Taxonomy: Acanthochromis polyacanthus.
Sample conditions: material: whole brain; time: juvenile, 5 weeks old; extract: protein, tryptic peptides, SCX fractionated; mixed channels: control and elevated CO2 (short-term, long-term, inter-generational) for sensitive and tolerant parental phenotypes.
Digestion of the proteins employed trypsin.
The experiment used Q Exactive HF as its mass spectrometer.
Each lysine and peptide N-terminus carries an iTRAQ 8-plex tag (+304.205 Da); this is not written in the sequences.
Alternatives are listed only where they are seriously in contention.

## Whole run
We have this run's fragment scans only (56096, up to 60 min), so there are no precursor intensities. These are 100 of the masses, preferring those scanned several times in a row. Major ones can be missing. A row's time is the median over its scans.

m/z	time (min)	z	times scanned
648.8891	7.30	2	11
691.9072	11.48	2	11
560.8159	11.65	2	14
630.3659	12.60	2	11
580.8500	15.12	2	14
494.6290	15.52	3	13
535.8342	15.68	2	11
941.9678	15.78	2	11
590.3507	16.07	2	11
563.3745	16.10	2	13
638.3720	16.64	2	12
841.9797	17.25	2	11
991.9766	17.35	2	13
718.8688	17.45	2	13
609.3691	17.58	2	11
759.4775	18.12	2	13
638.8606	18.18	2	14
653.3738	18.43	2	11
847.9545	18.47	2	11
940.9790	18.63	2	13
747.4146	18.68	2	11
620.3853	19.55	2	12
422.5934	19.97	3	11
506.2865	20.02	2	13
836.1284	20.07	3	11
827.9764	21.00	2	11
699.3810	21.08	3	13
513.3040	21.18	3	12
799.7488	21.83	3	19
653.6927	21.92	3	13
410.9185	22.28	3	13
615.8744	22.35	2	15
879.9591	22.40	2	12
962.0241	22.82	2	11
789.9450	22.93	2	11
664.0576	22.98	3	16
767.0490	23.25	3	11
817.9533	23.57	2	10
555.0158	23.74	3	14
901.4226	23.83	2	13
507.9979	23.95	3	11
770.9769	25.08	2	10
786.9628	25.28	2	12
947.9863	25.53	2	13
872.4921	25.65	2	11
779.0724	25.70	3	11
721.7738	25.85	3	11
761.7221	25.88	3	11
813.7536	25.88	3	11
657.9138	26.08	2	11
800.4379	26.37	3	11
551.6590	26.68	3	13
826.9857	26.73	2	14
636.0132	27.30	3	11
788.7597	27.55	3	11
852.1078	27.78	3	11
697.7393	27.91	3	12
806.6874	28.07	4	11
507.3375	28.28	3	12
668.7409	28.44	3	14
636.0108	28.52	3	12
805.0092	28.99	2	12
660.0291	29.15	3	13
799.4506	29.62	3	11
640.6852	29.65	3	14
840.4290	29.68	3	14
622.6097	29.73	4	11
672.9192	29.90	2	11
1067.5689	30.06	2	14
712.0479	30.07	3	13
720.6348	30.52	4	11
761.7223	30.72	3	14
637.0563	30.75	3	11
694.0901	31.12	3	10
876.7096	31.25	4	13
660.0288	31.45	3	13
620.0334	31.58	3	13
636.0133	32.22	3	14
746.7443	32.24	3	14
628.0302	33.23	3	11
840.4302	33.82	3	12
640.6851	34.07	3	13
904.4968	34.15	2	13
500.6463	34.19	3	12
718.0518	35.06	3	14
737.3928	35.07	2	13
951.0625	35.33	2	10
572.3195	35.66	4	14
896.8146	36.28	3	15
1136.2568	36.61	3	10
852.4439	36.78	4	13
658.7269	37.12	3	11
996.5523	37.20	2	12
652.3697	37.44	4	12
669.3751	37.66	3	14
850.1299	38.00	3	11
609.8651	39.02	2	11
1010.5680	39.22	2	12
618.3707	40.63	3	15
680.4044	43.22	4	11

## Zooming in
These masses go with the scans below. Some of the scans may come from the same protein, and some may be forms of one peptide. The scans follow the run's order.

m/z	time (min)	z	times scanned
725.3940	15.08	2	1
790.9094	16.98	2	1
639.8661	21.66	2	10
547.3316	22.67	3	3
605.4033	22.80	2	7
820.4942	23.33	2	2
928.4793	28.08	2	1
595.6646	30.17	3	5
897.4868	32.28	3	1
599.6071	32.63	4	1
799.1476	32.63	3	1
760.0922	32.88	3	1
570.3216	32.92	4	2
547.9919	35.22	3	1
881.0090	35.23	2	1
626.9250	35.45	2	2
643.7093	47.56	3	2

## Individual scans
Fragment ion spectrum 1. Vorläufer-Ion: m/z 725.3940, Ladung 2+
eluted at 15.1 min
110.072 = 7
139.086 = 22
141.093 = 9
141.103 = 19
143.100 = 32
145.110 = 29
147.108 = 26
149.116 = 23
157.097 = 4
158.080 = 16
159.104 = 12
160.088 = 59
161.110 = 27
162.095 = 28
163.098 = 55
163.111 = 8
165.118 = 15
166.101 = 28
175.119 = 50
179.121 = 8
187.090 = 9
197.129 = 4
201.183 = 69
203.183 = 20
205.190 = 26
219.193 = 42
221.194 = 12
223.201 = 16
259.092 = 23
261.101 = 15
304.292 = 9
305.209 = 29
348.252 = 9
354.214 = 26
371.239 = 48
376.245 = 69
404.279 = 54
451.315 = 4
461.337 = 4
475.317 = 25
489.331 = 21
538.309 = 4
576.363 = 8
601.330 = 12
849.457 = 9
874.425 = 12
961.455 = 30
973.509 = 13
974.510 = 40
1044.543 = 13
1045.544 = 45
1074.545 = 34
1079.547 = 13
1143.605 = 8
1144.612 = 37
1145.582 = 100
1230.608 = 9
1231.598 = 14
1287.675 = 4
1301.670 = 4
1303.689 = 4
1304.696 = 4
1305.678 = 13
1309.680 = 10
Top hit: ALSGSETEPVR (prob. 99%)
Source protein: Alpha-ketoglutarate-dependent dioxygenase FTO (A0A3Q1FQZ7)
Fragment matches: 175.119: y1; 305.209: cleaved tag; 348.252: a1; 354.214: y3-NH3; 371.239: y3; 376.245: b1; 461.337: a2; 489.331: b2; 576.363: b3; 601.330: y5; 849.457: b6; 874.425: y8; 961.455: y9; 1074.545: y10; 1079.547: b8

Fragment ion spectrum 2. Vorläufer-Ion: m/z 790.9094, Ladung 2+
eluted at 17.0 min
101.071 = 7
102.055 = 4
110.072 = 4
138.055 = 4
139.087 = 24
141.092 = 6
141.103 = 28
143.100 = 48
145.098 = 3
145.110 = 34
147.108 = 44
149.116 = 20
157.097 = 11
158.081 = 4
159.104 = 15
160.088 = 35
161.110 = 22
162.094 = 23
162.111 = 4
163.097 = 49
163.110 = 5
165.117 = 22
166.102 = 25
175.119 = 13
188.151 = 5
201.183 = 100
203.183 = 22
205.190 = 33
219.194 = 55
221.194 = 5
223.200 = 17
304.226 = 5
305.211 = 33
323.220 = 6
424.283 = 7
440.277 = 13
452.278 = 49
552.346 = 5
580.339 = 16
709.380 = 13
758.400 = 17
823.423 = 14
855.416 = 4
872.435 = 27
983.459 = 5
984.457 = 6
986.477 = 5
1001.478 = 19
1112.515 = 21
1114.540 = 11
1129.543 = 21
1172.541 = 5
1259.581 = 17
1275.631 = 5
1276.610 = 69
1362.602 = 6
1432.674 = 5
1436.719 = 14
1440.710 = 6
Top hit: unknown

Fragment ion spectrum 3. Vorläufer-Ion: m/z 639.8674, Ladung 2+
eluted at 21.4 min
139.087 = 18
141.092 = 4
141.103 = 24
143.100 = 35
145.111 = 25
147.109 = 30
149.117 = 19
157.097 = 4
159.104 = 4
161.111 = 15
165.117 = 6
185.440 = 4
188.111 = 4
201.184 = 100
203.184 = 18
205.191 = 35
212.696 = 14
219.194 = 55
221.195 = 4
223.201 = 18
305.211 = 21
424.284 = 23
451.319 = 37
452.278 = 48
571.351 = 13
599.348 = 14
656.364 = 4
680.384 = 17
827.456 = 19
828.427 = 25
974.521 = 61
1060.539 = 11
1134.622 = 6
Top hit: no reliable match

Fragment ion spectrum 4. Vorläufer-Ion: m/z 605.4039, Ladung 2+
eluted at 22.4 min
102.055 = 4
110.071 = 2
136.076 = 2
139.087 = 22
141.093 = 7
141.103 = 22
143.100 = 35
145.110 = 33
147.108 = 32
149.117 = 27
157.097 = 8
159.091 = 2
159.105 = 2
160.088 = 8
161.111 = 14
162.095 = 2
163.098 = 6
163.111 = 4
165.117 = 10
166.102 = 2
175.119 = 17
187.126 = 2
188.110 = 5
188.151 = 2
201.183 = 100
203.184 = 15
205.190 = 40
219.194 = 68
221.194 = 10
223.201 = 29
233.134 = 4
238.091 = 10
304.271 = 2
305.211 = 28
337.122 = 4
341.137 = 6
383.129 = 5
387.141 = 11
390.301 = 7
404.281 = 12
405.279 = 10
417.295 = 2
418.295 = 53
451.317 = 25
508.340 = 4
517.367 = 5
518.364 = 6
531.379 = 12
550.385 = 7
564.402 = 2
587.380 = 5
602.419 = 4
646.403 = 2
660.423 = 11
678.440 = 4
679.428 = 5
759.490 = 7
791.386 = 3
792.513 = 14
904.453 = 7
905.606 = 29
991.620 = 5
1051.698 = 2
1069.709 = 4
Top hit: unassigned

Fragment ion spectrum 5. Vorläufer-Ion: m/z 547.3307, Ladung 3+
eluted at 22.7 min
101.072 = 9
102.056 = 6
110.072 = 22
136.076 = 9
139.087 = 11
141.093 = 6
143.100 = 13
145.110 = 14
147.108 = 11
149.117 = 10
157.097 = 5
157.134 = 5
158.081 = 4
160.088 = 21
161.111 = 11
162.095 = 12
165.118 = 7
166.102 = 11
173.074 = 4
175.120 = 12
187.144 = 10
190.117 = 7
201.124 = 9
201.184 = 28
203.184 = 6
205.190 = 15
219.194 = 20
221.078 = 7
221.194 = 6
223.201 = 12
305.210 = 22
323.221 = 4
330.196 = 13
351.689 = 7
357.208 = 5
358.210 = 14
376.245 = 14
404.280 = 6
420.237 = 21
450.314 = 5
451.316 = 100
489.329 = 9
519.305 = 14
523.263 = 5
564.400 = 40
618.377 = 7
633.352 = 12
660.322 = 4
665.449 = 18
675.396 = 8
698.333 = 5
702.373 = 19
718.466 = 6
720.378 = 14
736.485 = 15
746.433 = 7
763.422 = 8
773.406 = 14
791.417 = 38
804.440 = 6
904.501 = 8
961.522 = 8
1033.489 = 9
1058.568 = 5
Top hit: DVNSAIATIK (prob. 99%)
Source protein: Si:ch211-114n24.6 (A0A3Q1FIR5)
Fragment matches: 305.210: cleaved tag; 420.237: b1; 451.316: y1; 519.305: b2; 564.400: y2; 633.352: b3; 665.449: y3; 702.373: b4-H2O; 718.466: y4-H2O; 720.378: b4; 736.485: y4; 763.422: a5; 773.406: b5-H2O; 791.417: b5; 904.501: b6; 1058.568: b8-H2O
Probable co-eluting peptide: AIEGATNIIK (3+), giving 489.329: b2; 618.377: b3; 675.396: b4; 746.433: b5; 961.522: b7

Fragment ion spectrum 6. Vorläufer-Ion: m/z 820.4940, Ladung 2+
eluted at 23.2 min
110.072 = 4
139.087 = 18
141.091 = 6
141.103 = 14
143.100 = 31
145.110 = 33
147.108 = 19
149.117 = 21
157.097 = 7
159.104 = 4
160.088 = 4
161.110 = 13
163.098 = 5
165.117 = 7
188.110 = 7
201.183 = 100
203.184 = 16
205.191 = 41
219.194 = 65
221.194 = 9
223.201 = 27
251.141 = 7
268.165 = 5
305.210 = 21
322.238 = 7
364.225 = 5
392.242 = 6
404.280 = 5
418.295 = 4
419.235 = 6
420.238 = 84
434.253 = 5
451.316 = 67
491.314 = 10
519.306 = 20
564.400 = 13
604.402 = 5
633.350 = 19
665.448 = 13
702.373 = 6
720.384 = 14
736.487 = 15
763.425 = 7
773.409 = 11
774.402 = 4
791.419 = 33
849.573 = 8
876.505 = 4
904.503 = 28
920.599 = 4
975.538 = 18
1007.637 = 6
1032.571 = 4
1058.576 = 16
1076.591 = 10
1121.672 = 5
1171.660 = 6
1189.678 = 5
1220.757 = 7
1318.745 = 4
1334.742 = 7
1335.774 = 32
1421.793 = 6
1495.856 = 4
Same neutral mass as scan 5, in a different charge state. Shared peaks include that scan's b3, b4, b5, b6, y1, y2, y3 and y4.
Top hit: DVNSAIATIK (prob. 99%)
Source protein: Si:ch211-114n24.6 (A0A3Q1FIR5)
Fragment matches: 305.210: cleaved tag; 392.242: a1; 420.238: b1; 451.316: y1; 491.314: a2; 519.306: b2; 564.400: y2; 633.350: b3; 665.448: y3; 702.373: b4-H2O; 720.384: b4; 736.487: y4; 763.425: a5; 773.409: b5-H2O; 774.402: b5-NH3; 791.419: b5; 849.573: y5; 876.505: a6; 904.503: b6; 920.599: y6; 975.538: b7; 1007.637: y7; 1058.576: b8-H2O; 1076.591: b8; 1121.672: y8; 1171.660: b9-H2O; 1189.678: b9; 1220.757: y9

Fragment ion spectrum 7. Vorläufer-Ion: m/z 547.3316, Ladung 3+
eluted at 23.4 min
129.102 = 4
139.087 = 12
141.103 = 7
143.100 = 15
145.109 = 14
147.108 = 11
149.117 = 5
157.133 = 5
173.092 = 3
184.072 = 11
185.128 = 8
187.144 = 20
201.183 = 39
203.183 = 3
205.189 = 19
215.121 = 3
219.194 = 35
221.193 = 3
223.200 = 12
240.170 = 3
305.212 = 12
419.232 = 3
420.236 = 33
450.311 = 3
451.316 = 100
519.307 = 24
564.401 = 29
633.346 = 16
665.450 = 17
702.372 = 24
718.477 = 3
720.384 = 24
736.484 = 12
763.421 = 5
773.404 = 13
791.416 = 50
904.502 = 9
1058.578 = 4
The same neutral mass as scan 6, at another charge and at about the same time. Recurring here: that scan's b3, b4, b5, b6, y1, y2, y3 and y4.
Top hit: DVNSAIATIK (prob. 99%)
Source protein: Si:ch211-114n24.6 (A0A3Q1FIR5)
Fragment matches: 157.133: int. AI-CO; 173.092: int. AT; 185.128: int. AI; 305.212: cleaved tag; 420.236: b1; 451.316: y1; 519.307: b2; 564.401: y2; 633.346: b3; 665.450: y3; 702.372: b4-H2O; 718.477: y4-H2O; 720.384: b4; 736.484: y4; 763.421: a5; 773.404: b5-H2O; 791.416: b5; 904.502: b6; 1058.578: b8-H2O

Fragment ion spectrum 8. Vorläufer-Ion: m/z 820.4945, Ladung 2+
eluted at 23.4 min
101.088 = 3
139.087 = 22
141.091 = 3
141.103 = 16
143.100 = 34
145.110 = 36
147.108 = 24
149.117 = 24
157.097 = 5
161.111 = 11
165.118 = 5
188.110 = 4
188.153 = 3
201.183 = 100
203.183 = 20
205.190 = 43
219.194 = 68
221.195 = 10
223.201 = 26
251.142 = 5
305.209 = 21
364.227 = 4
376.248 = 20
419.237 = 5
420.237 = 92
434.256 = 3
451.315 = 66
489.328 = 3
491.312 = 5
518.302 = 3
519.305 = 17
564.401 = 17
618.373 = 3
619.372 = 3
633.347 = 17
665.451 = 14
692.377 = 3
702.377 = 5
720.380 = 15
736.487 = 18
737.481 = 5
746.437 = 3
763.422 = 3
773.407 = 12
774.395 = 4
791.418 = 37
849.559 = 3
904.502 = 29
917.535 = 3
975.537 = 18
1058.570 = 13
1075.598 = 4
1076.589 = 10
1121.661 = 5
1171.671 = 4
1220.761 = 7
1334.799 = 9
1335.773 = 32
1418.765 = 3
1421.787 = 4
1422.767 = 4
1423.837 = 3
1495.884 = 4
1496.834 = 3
Same precursor as scan 6 and at about the same time. Shared peaks include scan 6's b8, y1, y2, y3, y4, y5, y8 and y9.
Top hit: DVNSAIATIK (prob. 99%)
Source protein: Si:ch211-114n24.6 (A0A3Q1FIR5)
Fragment matches: 305.209: cleaved tag; 420.237: b1; 451.315: y1; 491.312: a2; 519.305: b2; 564.401: y2; 633.347: b3; 665.451: y3; 702.377: b4-H2O; 720.380: b4; 736.487: y4; 763.422: a5; 773.407: b5-H2O; 774.395: b5-NH3; 791.418: b5; 849.559: y5; 904.502: b6; 975.537: b7; 1058.570: b8-H2O; 1076.589: b8; 1121.661: y8; 1171.671: b9-H2O; 1220.761: y9

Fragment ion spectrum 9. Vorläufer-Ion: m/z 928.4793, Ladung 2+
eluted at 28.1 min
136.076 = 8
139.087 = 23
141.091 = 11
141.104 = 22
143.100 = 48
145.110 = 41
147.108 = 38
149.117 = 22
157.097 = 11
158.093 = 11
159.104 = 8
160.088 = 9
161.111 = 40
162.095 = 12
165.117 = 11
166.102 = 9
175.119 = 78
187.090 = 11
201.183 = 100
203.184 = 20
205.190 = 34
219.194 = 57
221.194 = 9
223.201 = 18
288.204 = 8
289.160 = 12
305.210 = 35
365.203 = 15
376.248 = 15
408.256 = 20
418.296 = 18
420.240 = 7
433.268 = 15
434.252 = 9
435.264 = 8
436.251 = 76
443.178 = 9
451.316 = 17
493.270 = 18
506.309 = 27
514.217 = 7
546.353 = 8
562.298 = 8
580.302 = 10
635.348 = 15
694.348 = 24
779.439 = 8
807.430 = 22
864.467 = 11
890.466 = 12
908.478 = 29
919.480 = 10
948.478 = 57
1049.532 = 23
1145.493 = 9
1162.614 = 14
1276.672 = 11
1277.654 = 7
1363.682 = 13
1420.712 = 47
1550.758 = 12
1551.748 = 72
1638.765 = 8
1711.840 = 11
Top hit: MGSNLTPSEEAFLR (prob. 99%)
Source protein: Beta-catenin-interacting protein 1 (A0A3Q1GBV9)
Fragment matches: 158.093: y1-NH3; 175.119: y1; 288.204: y2; 305.210: cleaved tag; 408.256: a1; 435.264: y3; 436.251: b1; 443.178: int. PSEE; 493.270: b2; 506.309: y4; 514.217: int. PSEEA; 562.298: b3-H2O; 580.302: b3; 635.348: y5; 694.348: b4; 779.439: a5; 807.430: b5; 890.466: b6-H2O; 908.478: b6; 919.480: precursor-H2O++; 948.478: y8; 1049.532: y9; 1162.614: y10; 1276.672: y11; 1363.682: y12; 1420.712: y13; 1550.758: b12-H2O; 1551.748: b12-NH3

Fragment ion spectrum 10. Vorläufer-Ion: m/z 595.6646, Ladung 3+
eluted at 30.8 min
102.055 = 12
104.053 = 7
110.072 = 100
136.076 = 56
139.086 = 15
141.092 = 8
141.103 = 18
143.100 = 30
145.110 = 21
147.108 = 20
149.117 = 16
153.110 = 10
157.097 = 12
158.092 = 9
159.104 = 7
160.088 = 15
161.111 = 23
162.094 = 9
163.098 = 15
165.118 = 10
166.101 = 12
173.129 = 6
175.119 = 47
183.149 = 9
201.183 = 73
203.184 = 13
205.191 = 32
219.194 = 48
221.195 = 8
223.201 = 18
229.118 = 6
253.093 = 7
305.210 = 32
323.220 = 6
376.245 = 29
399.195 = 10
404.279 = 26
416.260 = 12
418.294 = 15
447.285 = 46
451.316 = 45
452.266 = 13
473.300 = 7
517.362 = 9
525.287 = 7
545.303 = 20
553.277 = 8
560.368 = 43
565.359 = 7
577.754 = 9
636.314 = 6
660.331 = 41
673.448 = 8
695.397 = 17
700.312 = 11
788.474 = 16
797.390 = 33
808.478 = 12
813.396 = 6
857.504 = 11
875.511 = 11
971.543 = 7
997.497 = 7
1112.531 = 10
Top hit: AALLDSLHDELQR (prob. 99%)
Source protein: Rap1 GTPase-activating protein 2-like (A0A3Q1FI86)
Fragment matches: 102.055: imm. E; 110.072: imm. H; 158.092: y1-NH3; 175.119: y1; 305.210: cleaved tag; 376.245: b1; 399.195: y6++; 416.260: y3; 447.285: b2; 545.303: y4; 560.368: b3; 660.331: y5; 673.448: b4; 788.474: b5; 797.390: y6; 857.504: b6-H2O; 875.511: b6; 997.497: y8; 1112.531: y9

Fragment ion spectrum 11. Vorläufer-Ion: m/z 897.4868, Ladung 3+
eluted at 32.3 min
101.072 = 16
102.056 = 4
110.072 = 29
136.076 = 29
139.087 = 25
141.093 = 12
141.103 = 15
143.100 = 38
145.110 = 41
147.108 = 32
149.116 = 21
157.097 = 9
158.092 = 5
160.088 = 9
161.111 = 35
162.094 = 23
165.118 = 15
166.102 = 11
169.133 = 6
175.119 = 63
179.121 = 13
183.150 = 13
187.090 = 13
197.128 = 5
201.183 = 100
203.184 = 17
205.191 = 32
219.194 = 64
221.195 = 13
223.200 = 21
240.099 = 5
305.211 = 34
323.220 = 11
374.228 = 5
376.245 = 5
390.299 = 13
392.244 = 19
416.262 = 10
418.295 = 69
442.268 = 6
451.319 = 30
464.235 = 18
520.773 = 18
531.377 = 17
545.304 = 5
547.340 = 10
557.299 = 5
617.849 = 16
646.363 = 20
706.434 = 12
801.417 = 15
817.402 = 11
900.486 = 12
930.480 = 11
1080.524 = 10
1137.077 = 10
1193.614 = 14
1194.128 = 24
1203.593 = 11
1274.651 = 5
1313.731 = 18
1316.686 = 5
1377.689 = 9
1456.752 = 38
Top hit: LLGFMRPDGVGSQQVQQELQR (prob. 90%)
Source protein: Nuclear pore complex protein Nup155 (A0A3Q1HCE0)
Fragment matches: 101.072: imm. Q; 102.056: imm. E; 158.092: y1-NH3; 175.119: y1; 305.211: cleaved tag; 390.299: a1; 416.262: y3; 418.295: b1; 531.377: b2; 545.304: y4; 617.849: b8++; 646.363: b9++; 801.417: y6; 900.486: y7; 1080.524: y19++; 1137.077: y20++; 1456.752: y13

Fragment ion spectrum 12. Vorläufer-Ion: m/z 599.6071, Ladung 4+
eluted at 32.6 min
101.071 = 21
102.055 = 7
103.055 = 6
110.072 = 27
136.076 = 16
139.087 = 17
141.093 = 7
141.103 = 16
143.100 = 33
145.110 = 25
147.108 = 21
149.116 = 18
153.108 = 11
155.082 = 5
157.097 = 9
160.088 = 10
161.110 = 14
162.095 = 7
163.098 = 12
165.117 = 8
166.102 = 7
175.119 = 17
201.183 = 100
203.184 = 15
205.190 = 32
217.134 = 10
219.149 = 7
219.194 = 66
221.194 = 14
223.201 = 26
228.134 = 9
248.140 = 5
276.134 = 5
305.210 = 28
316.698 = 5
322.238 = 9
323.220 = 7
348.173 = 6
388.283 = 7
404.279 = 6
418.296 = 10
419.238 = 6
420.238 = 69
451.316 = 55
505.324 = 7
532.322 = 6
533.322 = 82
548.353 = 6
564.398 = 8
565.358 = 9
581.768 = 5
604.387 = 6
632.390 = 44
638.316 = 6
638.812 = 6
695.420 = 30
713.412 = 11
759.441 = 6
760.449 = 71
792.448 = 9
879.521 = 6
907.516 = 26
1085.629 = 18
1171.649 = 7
Top hit: DIVQFVPFKDFK (prob. 99%)
Source protein: Copine IVb (A0A3Q1EL79)
Fragment matches: 101.071: imm. Q; 305.210: cleaved tag; 420.238: b1; 451.316: y1; 505.324: a2; 533.322: b2; 632.390: b3; 695.420: y6++; 713.412: y3; 760.449: b4; 792.448: int. PFKD; 879.521: a5; 907.516: b5; 1085.629: b7-H2O

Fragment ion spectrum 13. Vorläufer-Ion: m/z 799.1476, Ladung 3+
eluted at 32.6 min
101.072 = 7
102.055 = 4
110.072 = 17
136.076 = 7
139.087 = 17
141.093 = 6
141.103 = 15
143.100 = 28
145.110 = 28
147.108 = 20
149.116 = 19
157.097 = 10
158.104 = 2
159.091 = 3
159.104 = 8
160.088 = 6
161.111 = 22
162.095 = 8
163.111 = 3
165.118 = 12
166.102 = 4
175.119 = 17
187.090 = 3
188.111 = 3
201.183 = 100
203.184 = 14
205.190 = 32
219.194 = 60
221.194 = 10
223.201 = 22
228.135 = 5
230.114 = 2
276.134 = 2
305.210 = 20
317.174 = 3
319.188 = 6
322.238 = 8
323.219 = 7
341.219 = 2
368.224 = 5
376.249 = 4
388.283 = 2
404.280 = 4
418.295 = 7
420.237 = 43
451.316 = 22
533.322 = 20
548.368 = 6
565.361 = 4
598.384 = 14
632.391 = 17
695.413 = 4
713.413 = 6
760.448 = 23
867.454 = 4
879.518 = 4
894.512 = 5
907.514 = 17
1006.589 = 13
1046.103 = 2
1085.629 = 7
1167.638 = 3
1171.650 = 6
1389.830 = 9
The same neutral mass as scan 12, at another charge and at about the same time. The peaks in common include scan 12's b1, b2, b3, b4, b5, y1, y3 and y6++.
Top hit: DIVQFVPFKDFK (prob. 90%)
Source protein: Copine IVb (A0A3Q1EL79)
Fragment matches: 101.072: imm. Q; 305.210: cleaved tag; 341.219: int. IVQ; 420.237: b1; 451.316: y1; 533.322: b2; 598.384: y2; 632.391: b3; 695.413: y6++; 713.413: y3; 760.448: b4; 879.518: a5; 907.514: b5; 1006.589: b6; 1085.629: b7-H2O; 1389.830: y6

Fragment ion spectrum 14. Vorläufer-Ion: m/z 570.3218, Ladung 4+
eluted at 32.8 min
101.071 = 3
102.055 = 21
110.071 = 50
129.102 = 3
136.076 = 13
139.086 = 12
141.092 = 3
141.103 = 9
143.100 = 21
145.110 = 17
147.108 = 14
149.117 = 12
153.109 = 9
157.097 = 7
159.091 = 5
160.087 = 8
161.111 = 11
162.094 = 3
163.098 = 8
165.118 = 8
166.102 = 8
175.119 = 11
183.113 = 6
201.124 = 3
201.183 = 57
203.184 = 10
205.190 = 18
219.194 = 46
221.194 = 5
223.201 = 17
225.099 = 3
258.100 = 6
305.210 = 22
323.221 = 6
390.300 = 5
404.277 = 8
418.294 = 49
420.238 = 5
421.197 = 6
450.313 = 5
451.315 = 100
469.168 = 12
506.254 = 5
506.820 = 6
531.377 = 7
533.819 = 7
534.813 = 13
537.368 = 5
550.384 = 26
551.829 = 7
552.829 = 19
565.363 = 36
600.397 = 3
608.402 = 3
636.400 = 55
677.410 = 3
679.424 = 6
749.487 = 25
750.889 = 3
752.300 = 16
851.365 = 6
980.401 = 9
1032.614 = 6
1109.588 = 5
Top hit: LFAIPWHSEDVEVK (prob. 99%)
Source protein: Alpha-ketoglutarate-dependent dioxygenase FTO (A0A3Q1FQZ7)
Fragment matches: 102.055: imm. E; 110.071: imm. H; 159.091: imm. W; 225.099: int. HS; 305.210: cleaved tag; 390.300: a1; 418.294: b1; 421.197: int. PWH; 451.315: y1; 469.168: int. HSED; 537.368: a2; 550.384: y2; 565.363: b2; 608.402: a3; 636.400: b3; 679.424: y3; 749.487: b4; 750.889: b10++; 752.300: int. PWHSED; 1032.614: b6; 1109.588: y7

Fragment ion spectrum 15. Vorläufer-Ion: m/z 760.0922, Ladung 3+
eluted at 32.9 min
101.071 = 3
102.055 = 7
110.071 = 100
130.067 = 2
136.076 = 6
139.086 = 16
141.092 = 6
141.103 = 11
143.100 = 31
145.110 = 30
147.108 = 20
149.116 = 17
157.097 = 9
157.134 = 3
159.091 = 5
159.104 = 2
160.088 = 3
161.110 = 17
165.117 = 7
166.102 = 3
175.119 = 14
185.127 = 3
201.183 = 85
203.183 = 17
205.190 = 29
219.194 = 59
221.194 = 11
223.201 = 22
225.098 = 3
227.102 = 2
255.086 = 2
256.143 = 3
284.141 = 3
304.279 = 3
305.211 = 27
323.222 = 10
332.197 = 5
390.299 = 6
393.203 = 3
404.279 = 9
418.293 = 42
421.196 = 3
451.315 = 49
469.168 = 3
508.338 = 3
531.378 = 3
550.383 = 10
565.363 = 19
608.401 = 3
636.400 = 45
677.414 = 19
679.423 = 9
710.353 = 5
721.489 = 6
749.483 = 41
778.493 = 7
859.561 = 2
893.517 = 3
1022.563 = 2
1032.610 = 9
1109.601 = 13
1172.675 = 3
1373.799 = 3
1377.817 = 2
Same neutral mass as scan 14, in a different charge state and at about the same time. Shared peaks include that scan's b2, b3, b4, b6, y1, y2, y3 and y7.
Top hit: LFAIPWHSEDVEVK (prob. 99%)
Source protein: Alpha-ketoglutarate-dependent dioxygenase FTO (A0A3Q1FQZ7)
Fragment matches: 102.055: imm. E; 110.071: imm. H; 159.091: imm. W; 305.211: cleaved tag; 332.197: int. FAI; 390.299: a1; 418.293: b1; 421.196: int. PWH; 451.315: y1; 469.168: int. HSED; 550.383: y2; 565.363: b2; 608.401: a3; 636.400: b3; 679.423: y3; 721.489: a4; 749.483: b4; 778.493: y4; 893.517: y5; 1022.563: y6; 1032.610: b6; 1109.601: y7

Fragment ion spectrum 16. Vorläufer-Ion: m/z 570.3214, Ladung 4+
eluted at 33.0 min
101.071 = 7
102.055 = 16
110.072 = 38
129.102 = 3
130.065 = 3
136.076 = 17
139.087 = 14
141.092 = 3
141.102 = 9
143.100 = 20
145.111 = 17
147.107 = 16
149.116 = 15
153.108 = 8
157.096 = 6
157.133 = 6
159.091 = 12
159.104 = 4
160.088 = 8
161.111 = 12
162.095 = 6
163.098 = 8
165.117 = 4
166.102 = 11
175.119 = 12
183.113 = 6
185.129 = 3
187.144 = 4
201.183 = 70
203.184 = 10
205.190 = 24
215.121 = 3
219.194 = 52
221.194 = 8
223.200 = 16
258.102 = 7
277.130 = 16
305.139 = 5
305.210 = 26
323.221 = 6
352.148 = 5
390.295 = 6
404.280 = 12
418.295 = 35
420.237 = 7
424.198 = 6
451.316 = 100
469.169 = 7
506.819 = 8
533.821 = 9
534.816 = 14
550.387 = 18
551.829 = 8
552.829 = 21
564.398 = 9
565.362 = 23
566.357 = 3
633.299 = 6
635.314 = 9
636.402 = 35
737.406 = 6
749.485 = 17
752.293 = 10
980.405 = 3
Same precursor as scan 14 and at about the same time. Recurring here: scan 14's b1, b2, b3, b4, y1 and y2.
Top hit: LFAIPWHSEDVEVK (prob. 90%)
Source protein: Alpha-ketoglutarate-dependent dioxygenase FTO (A0A3Q1FQZ7)
Fragment matches: 102.055: imm. E; 110.072: imm. H; 159.091: imm. W; 305.210: cleaved tag; 390.295: a1; 418.295: b1; 451.316: y1; 469.169: int. HSED; 550.387: y2; 565.362: b2; 636.402: b3; 749.485: b4; 752.293: int. PWHSED

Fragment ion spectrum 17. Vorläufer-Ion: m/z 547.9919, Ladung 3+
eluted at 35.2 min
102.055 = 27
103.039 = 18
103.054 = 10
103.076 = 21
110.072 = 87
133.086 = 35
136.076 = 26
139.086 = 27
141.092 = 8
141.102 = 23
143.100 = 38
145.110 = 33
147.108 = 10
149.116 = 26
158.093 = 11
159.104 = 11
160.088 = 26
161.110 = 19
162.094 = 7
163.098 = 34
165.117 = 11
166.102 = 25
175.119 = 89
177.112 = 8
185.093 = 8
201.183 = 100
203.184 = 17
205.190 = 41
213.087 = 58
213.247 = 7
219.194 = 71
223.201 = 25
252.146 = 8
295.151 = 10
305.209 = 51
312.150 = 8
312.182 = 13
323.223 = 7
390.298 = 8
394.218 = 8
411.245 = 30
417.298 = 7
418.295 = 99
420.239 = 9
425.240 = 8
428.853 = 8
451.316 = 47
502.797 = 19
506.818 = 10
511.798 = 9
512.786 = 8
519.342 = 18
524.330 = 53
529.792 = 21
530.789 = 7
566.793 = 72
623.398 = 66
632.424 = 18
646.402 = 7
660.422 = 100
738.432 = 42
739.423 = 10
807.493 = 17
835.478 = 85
Top hit: LELFPDVLVHR (prob. 99%)
Source protein: E3 ubiquitin-protein ligase HERC2 (A0A3Q1EB96)
Fragment matches: 102.055: imm. E; 110.072: imm. H; 158.093: y1-NH3; 175.119: y1; 185.093: int. PD-CO; 213.087: int. PD; 295.151: y2-NH3; 390.298: a1; 394.218: y3-NH3; 411.245: y3; 418.295: b1; 425.240: int. PDVL; 519.342: a2; 524.330: y4; 623.398: y5; 632.424: a3; 660.422: b3; 738.432: y6; 807.493: b4; 835.478: y7

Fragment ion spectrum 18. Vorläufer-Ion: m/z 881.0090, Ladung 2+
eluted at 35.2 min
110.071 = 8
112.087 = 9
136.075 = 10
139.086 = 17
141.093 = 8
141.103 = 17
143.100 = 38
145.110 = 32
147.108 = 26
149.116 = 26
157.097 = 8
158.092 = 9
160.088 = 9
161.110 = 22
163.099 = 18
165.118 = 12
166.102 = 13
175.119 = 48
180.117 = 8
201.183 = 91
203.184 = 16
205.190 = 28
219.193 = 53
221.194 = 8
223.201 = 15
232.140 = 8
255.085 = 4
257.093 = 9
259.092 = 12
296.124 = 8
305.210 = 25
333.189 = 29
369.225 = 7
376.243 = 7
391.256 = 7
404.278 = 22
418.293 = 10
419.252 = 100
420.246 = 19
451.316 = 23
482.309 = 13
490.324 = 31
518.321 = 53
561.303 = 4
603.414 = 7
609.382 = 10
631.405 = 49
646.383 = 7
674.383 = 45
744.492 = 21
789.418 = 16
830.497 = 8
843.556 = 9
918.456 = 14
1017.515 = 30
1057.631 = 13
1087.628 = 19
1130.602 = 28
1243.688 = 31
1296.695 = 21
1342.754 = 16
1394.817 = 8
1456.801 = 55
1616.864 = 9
Top hit: NVLIVEDIVETGR (prob. 99%)
Source protein: Hypoxanthine phosphoribosyltransferase (A0A3Q1GU89)
Fragment matches: 112.087: imm. R-NH3; 158.092: y1-NH3; 175.119: y1; 232.140: y2; 305.210: cleaved tag; 333.189: y3; 391.256: a1; 419.252: b1; 490.324: a2; 518.321: b2; 561.303: y5; 603.414: a3; 631.405: b3; 674.383: y6; 744.492: b4; 789.418: y7; 843.556: b5; 918.456: y8; 1017.515: y9; 1087.628: b7; 1130.602: y10; 1243.688: y11; 1342.754: y12

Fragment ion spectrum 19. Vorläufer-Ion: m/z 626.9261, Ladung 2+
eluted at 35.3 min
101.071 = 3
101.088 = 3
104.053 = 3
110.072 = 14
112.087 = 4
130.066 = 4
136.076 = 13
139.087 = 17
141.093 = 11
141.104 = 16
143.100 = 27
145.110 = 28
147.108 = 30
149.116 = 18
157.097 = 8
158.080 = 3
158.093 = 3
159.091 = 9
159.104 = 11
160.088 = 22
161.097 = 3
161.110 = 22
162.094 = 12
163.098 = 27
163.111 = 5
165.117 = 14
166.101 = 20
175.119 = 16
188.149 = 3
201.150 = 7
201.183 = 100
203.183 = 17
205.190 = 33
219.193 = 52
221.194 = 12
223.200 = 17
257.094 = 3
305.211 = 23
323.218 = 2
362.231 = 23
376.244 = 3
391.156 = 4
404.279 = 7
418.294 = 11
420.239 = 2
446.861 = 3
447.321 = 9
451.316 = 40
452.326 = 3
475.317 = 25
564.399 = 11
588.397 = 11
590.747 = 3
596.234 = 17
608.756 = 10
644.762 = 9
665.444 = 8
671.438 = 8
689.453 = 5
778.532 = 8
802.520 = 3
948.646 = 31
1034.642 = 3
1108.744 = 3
Top hit: unidentified

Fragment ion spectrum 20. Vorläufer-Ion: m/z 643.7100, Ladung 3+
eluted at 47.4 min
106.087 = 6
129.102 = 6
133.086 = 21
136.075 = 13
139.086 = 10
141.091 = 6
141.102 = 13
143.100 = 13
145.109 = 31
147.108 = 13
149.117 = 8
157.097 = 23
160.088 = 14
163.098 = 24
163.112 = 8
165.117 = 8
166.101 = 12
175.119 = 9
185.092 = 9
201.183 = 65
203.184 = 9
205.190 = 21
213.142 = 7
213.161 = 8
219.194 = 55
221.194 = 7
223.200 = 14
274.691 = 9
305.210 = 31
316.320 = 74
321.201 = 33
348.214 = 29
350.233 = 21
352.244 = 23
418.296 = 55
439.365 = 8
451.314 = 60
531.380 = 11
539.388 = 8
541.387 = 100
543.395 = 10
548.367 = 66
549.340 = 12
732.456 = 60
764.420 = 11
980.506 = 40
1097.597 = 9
Top hit: unknown

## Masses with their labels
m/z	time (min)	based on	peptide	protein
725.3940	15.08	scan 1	ALSGSETEPVR	Alpha-ketoglutarate-dependent dioxygenase FTO (A0A3Q1FQZ7)
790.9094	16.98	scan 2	not assigned	-
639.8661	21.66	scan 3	not assigned	-
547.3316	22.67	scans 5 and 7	DVNSAIATIK	Si:ch211-114n24.6 (A0A3Q1FIR5)
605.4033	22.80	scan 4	not assigned	-
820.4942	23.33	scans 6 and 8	DVNSAIATIK	Si:ch211-114n24.6 (A0A3Q1FIR5)
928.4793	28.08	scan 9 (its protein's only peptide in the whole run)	MGSNLTPSEEAFLR	Beta-catenin-interacting protein 1 (A0A3Q1GBV9) (rests on one peptide)
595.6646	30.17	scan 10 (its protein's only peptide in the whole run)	AALLDSLHDELQR	Rap1 GTPase-activating protein 2-like (A0A3Q1FI86) (rests on one peptide)
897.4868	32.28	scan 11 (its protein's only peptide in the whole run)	LLGFMRPDGVGSQQVQQELQR	Nuclear pore complex protein Nup155 (A0A3Q1HCE0) (rests on one peptide)
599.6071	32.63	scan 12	DIVQFVPFKDFK	Copine IVb (A0A3Q1EL79)
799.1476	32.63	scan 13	DIVQFVPFKDFK	Copine IVb (A0A3Q1EL79)
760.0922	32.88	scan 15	LFAIPWHSEDVEVK	Alpha-ketoglutarate-dependent dioxygenase FTO (A0A3Q1FQZ7)
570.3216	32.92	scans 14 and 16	LFAIPWHSEDVEVK	Alpha-ketoglutarate-dependent dioxygenase FTO (A0A3Q1FQZ7)
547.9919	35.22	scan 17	LELFPDVLVHR	E3 ubiquitin-protein ligase HERC2 (A0A3Q1EB96)
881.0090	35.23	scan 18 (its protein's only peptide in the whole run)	NVLIVEDIVETGR	Hypoxanthine phosphoribosyltransferase (A0A3Q1GU89) (rests on one peptide)
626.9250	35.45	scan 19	not assigned	-
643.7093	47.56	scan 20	not assigned	-

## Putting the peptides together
- Scans 1, 14, 15 and 16: 2 peptides of Alpha-ketoglutarate-dependent dioxygenase FTO (A0A3Q1FQZ7). These scans cover residues 138-151 and 300-310 of its 658 residues.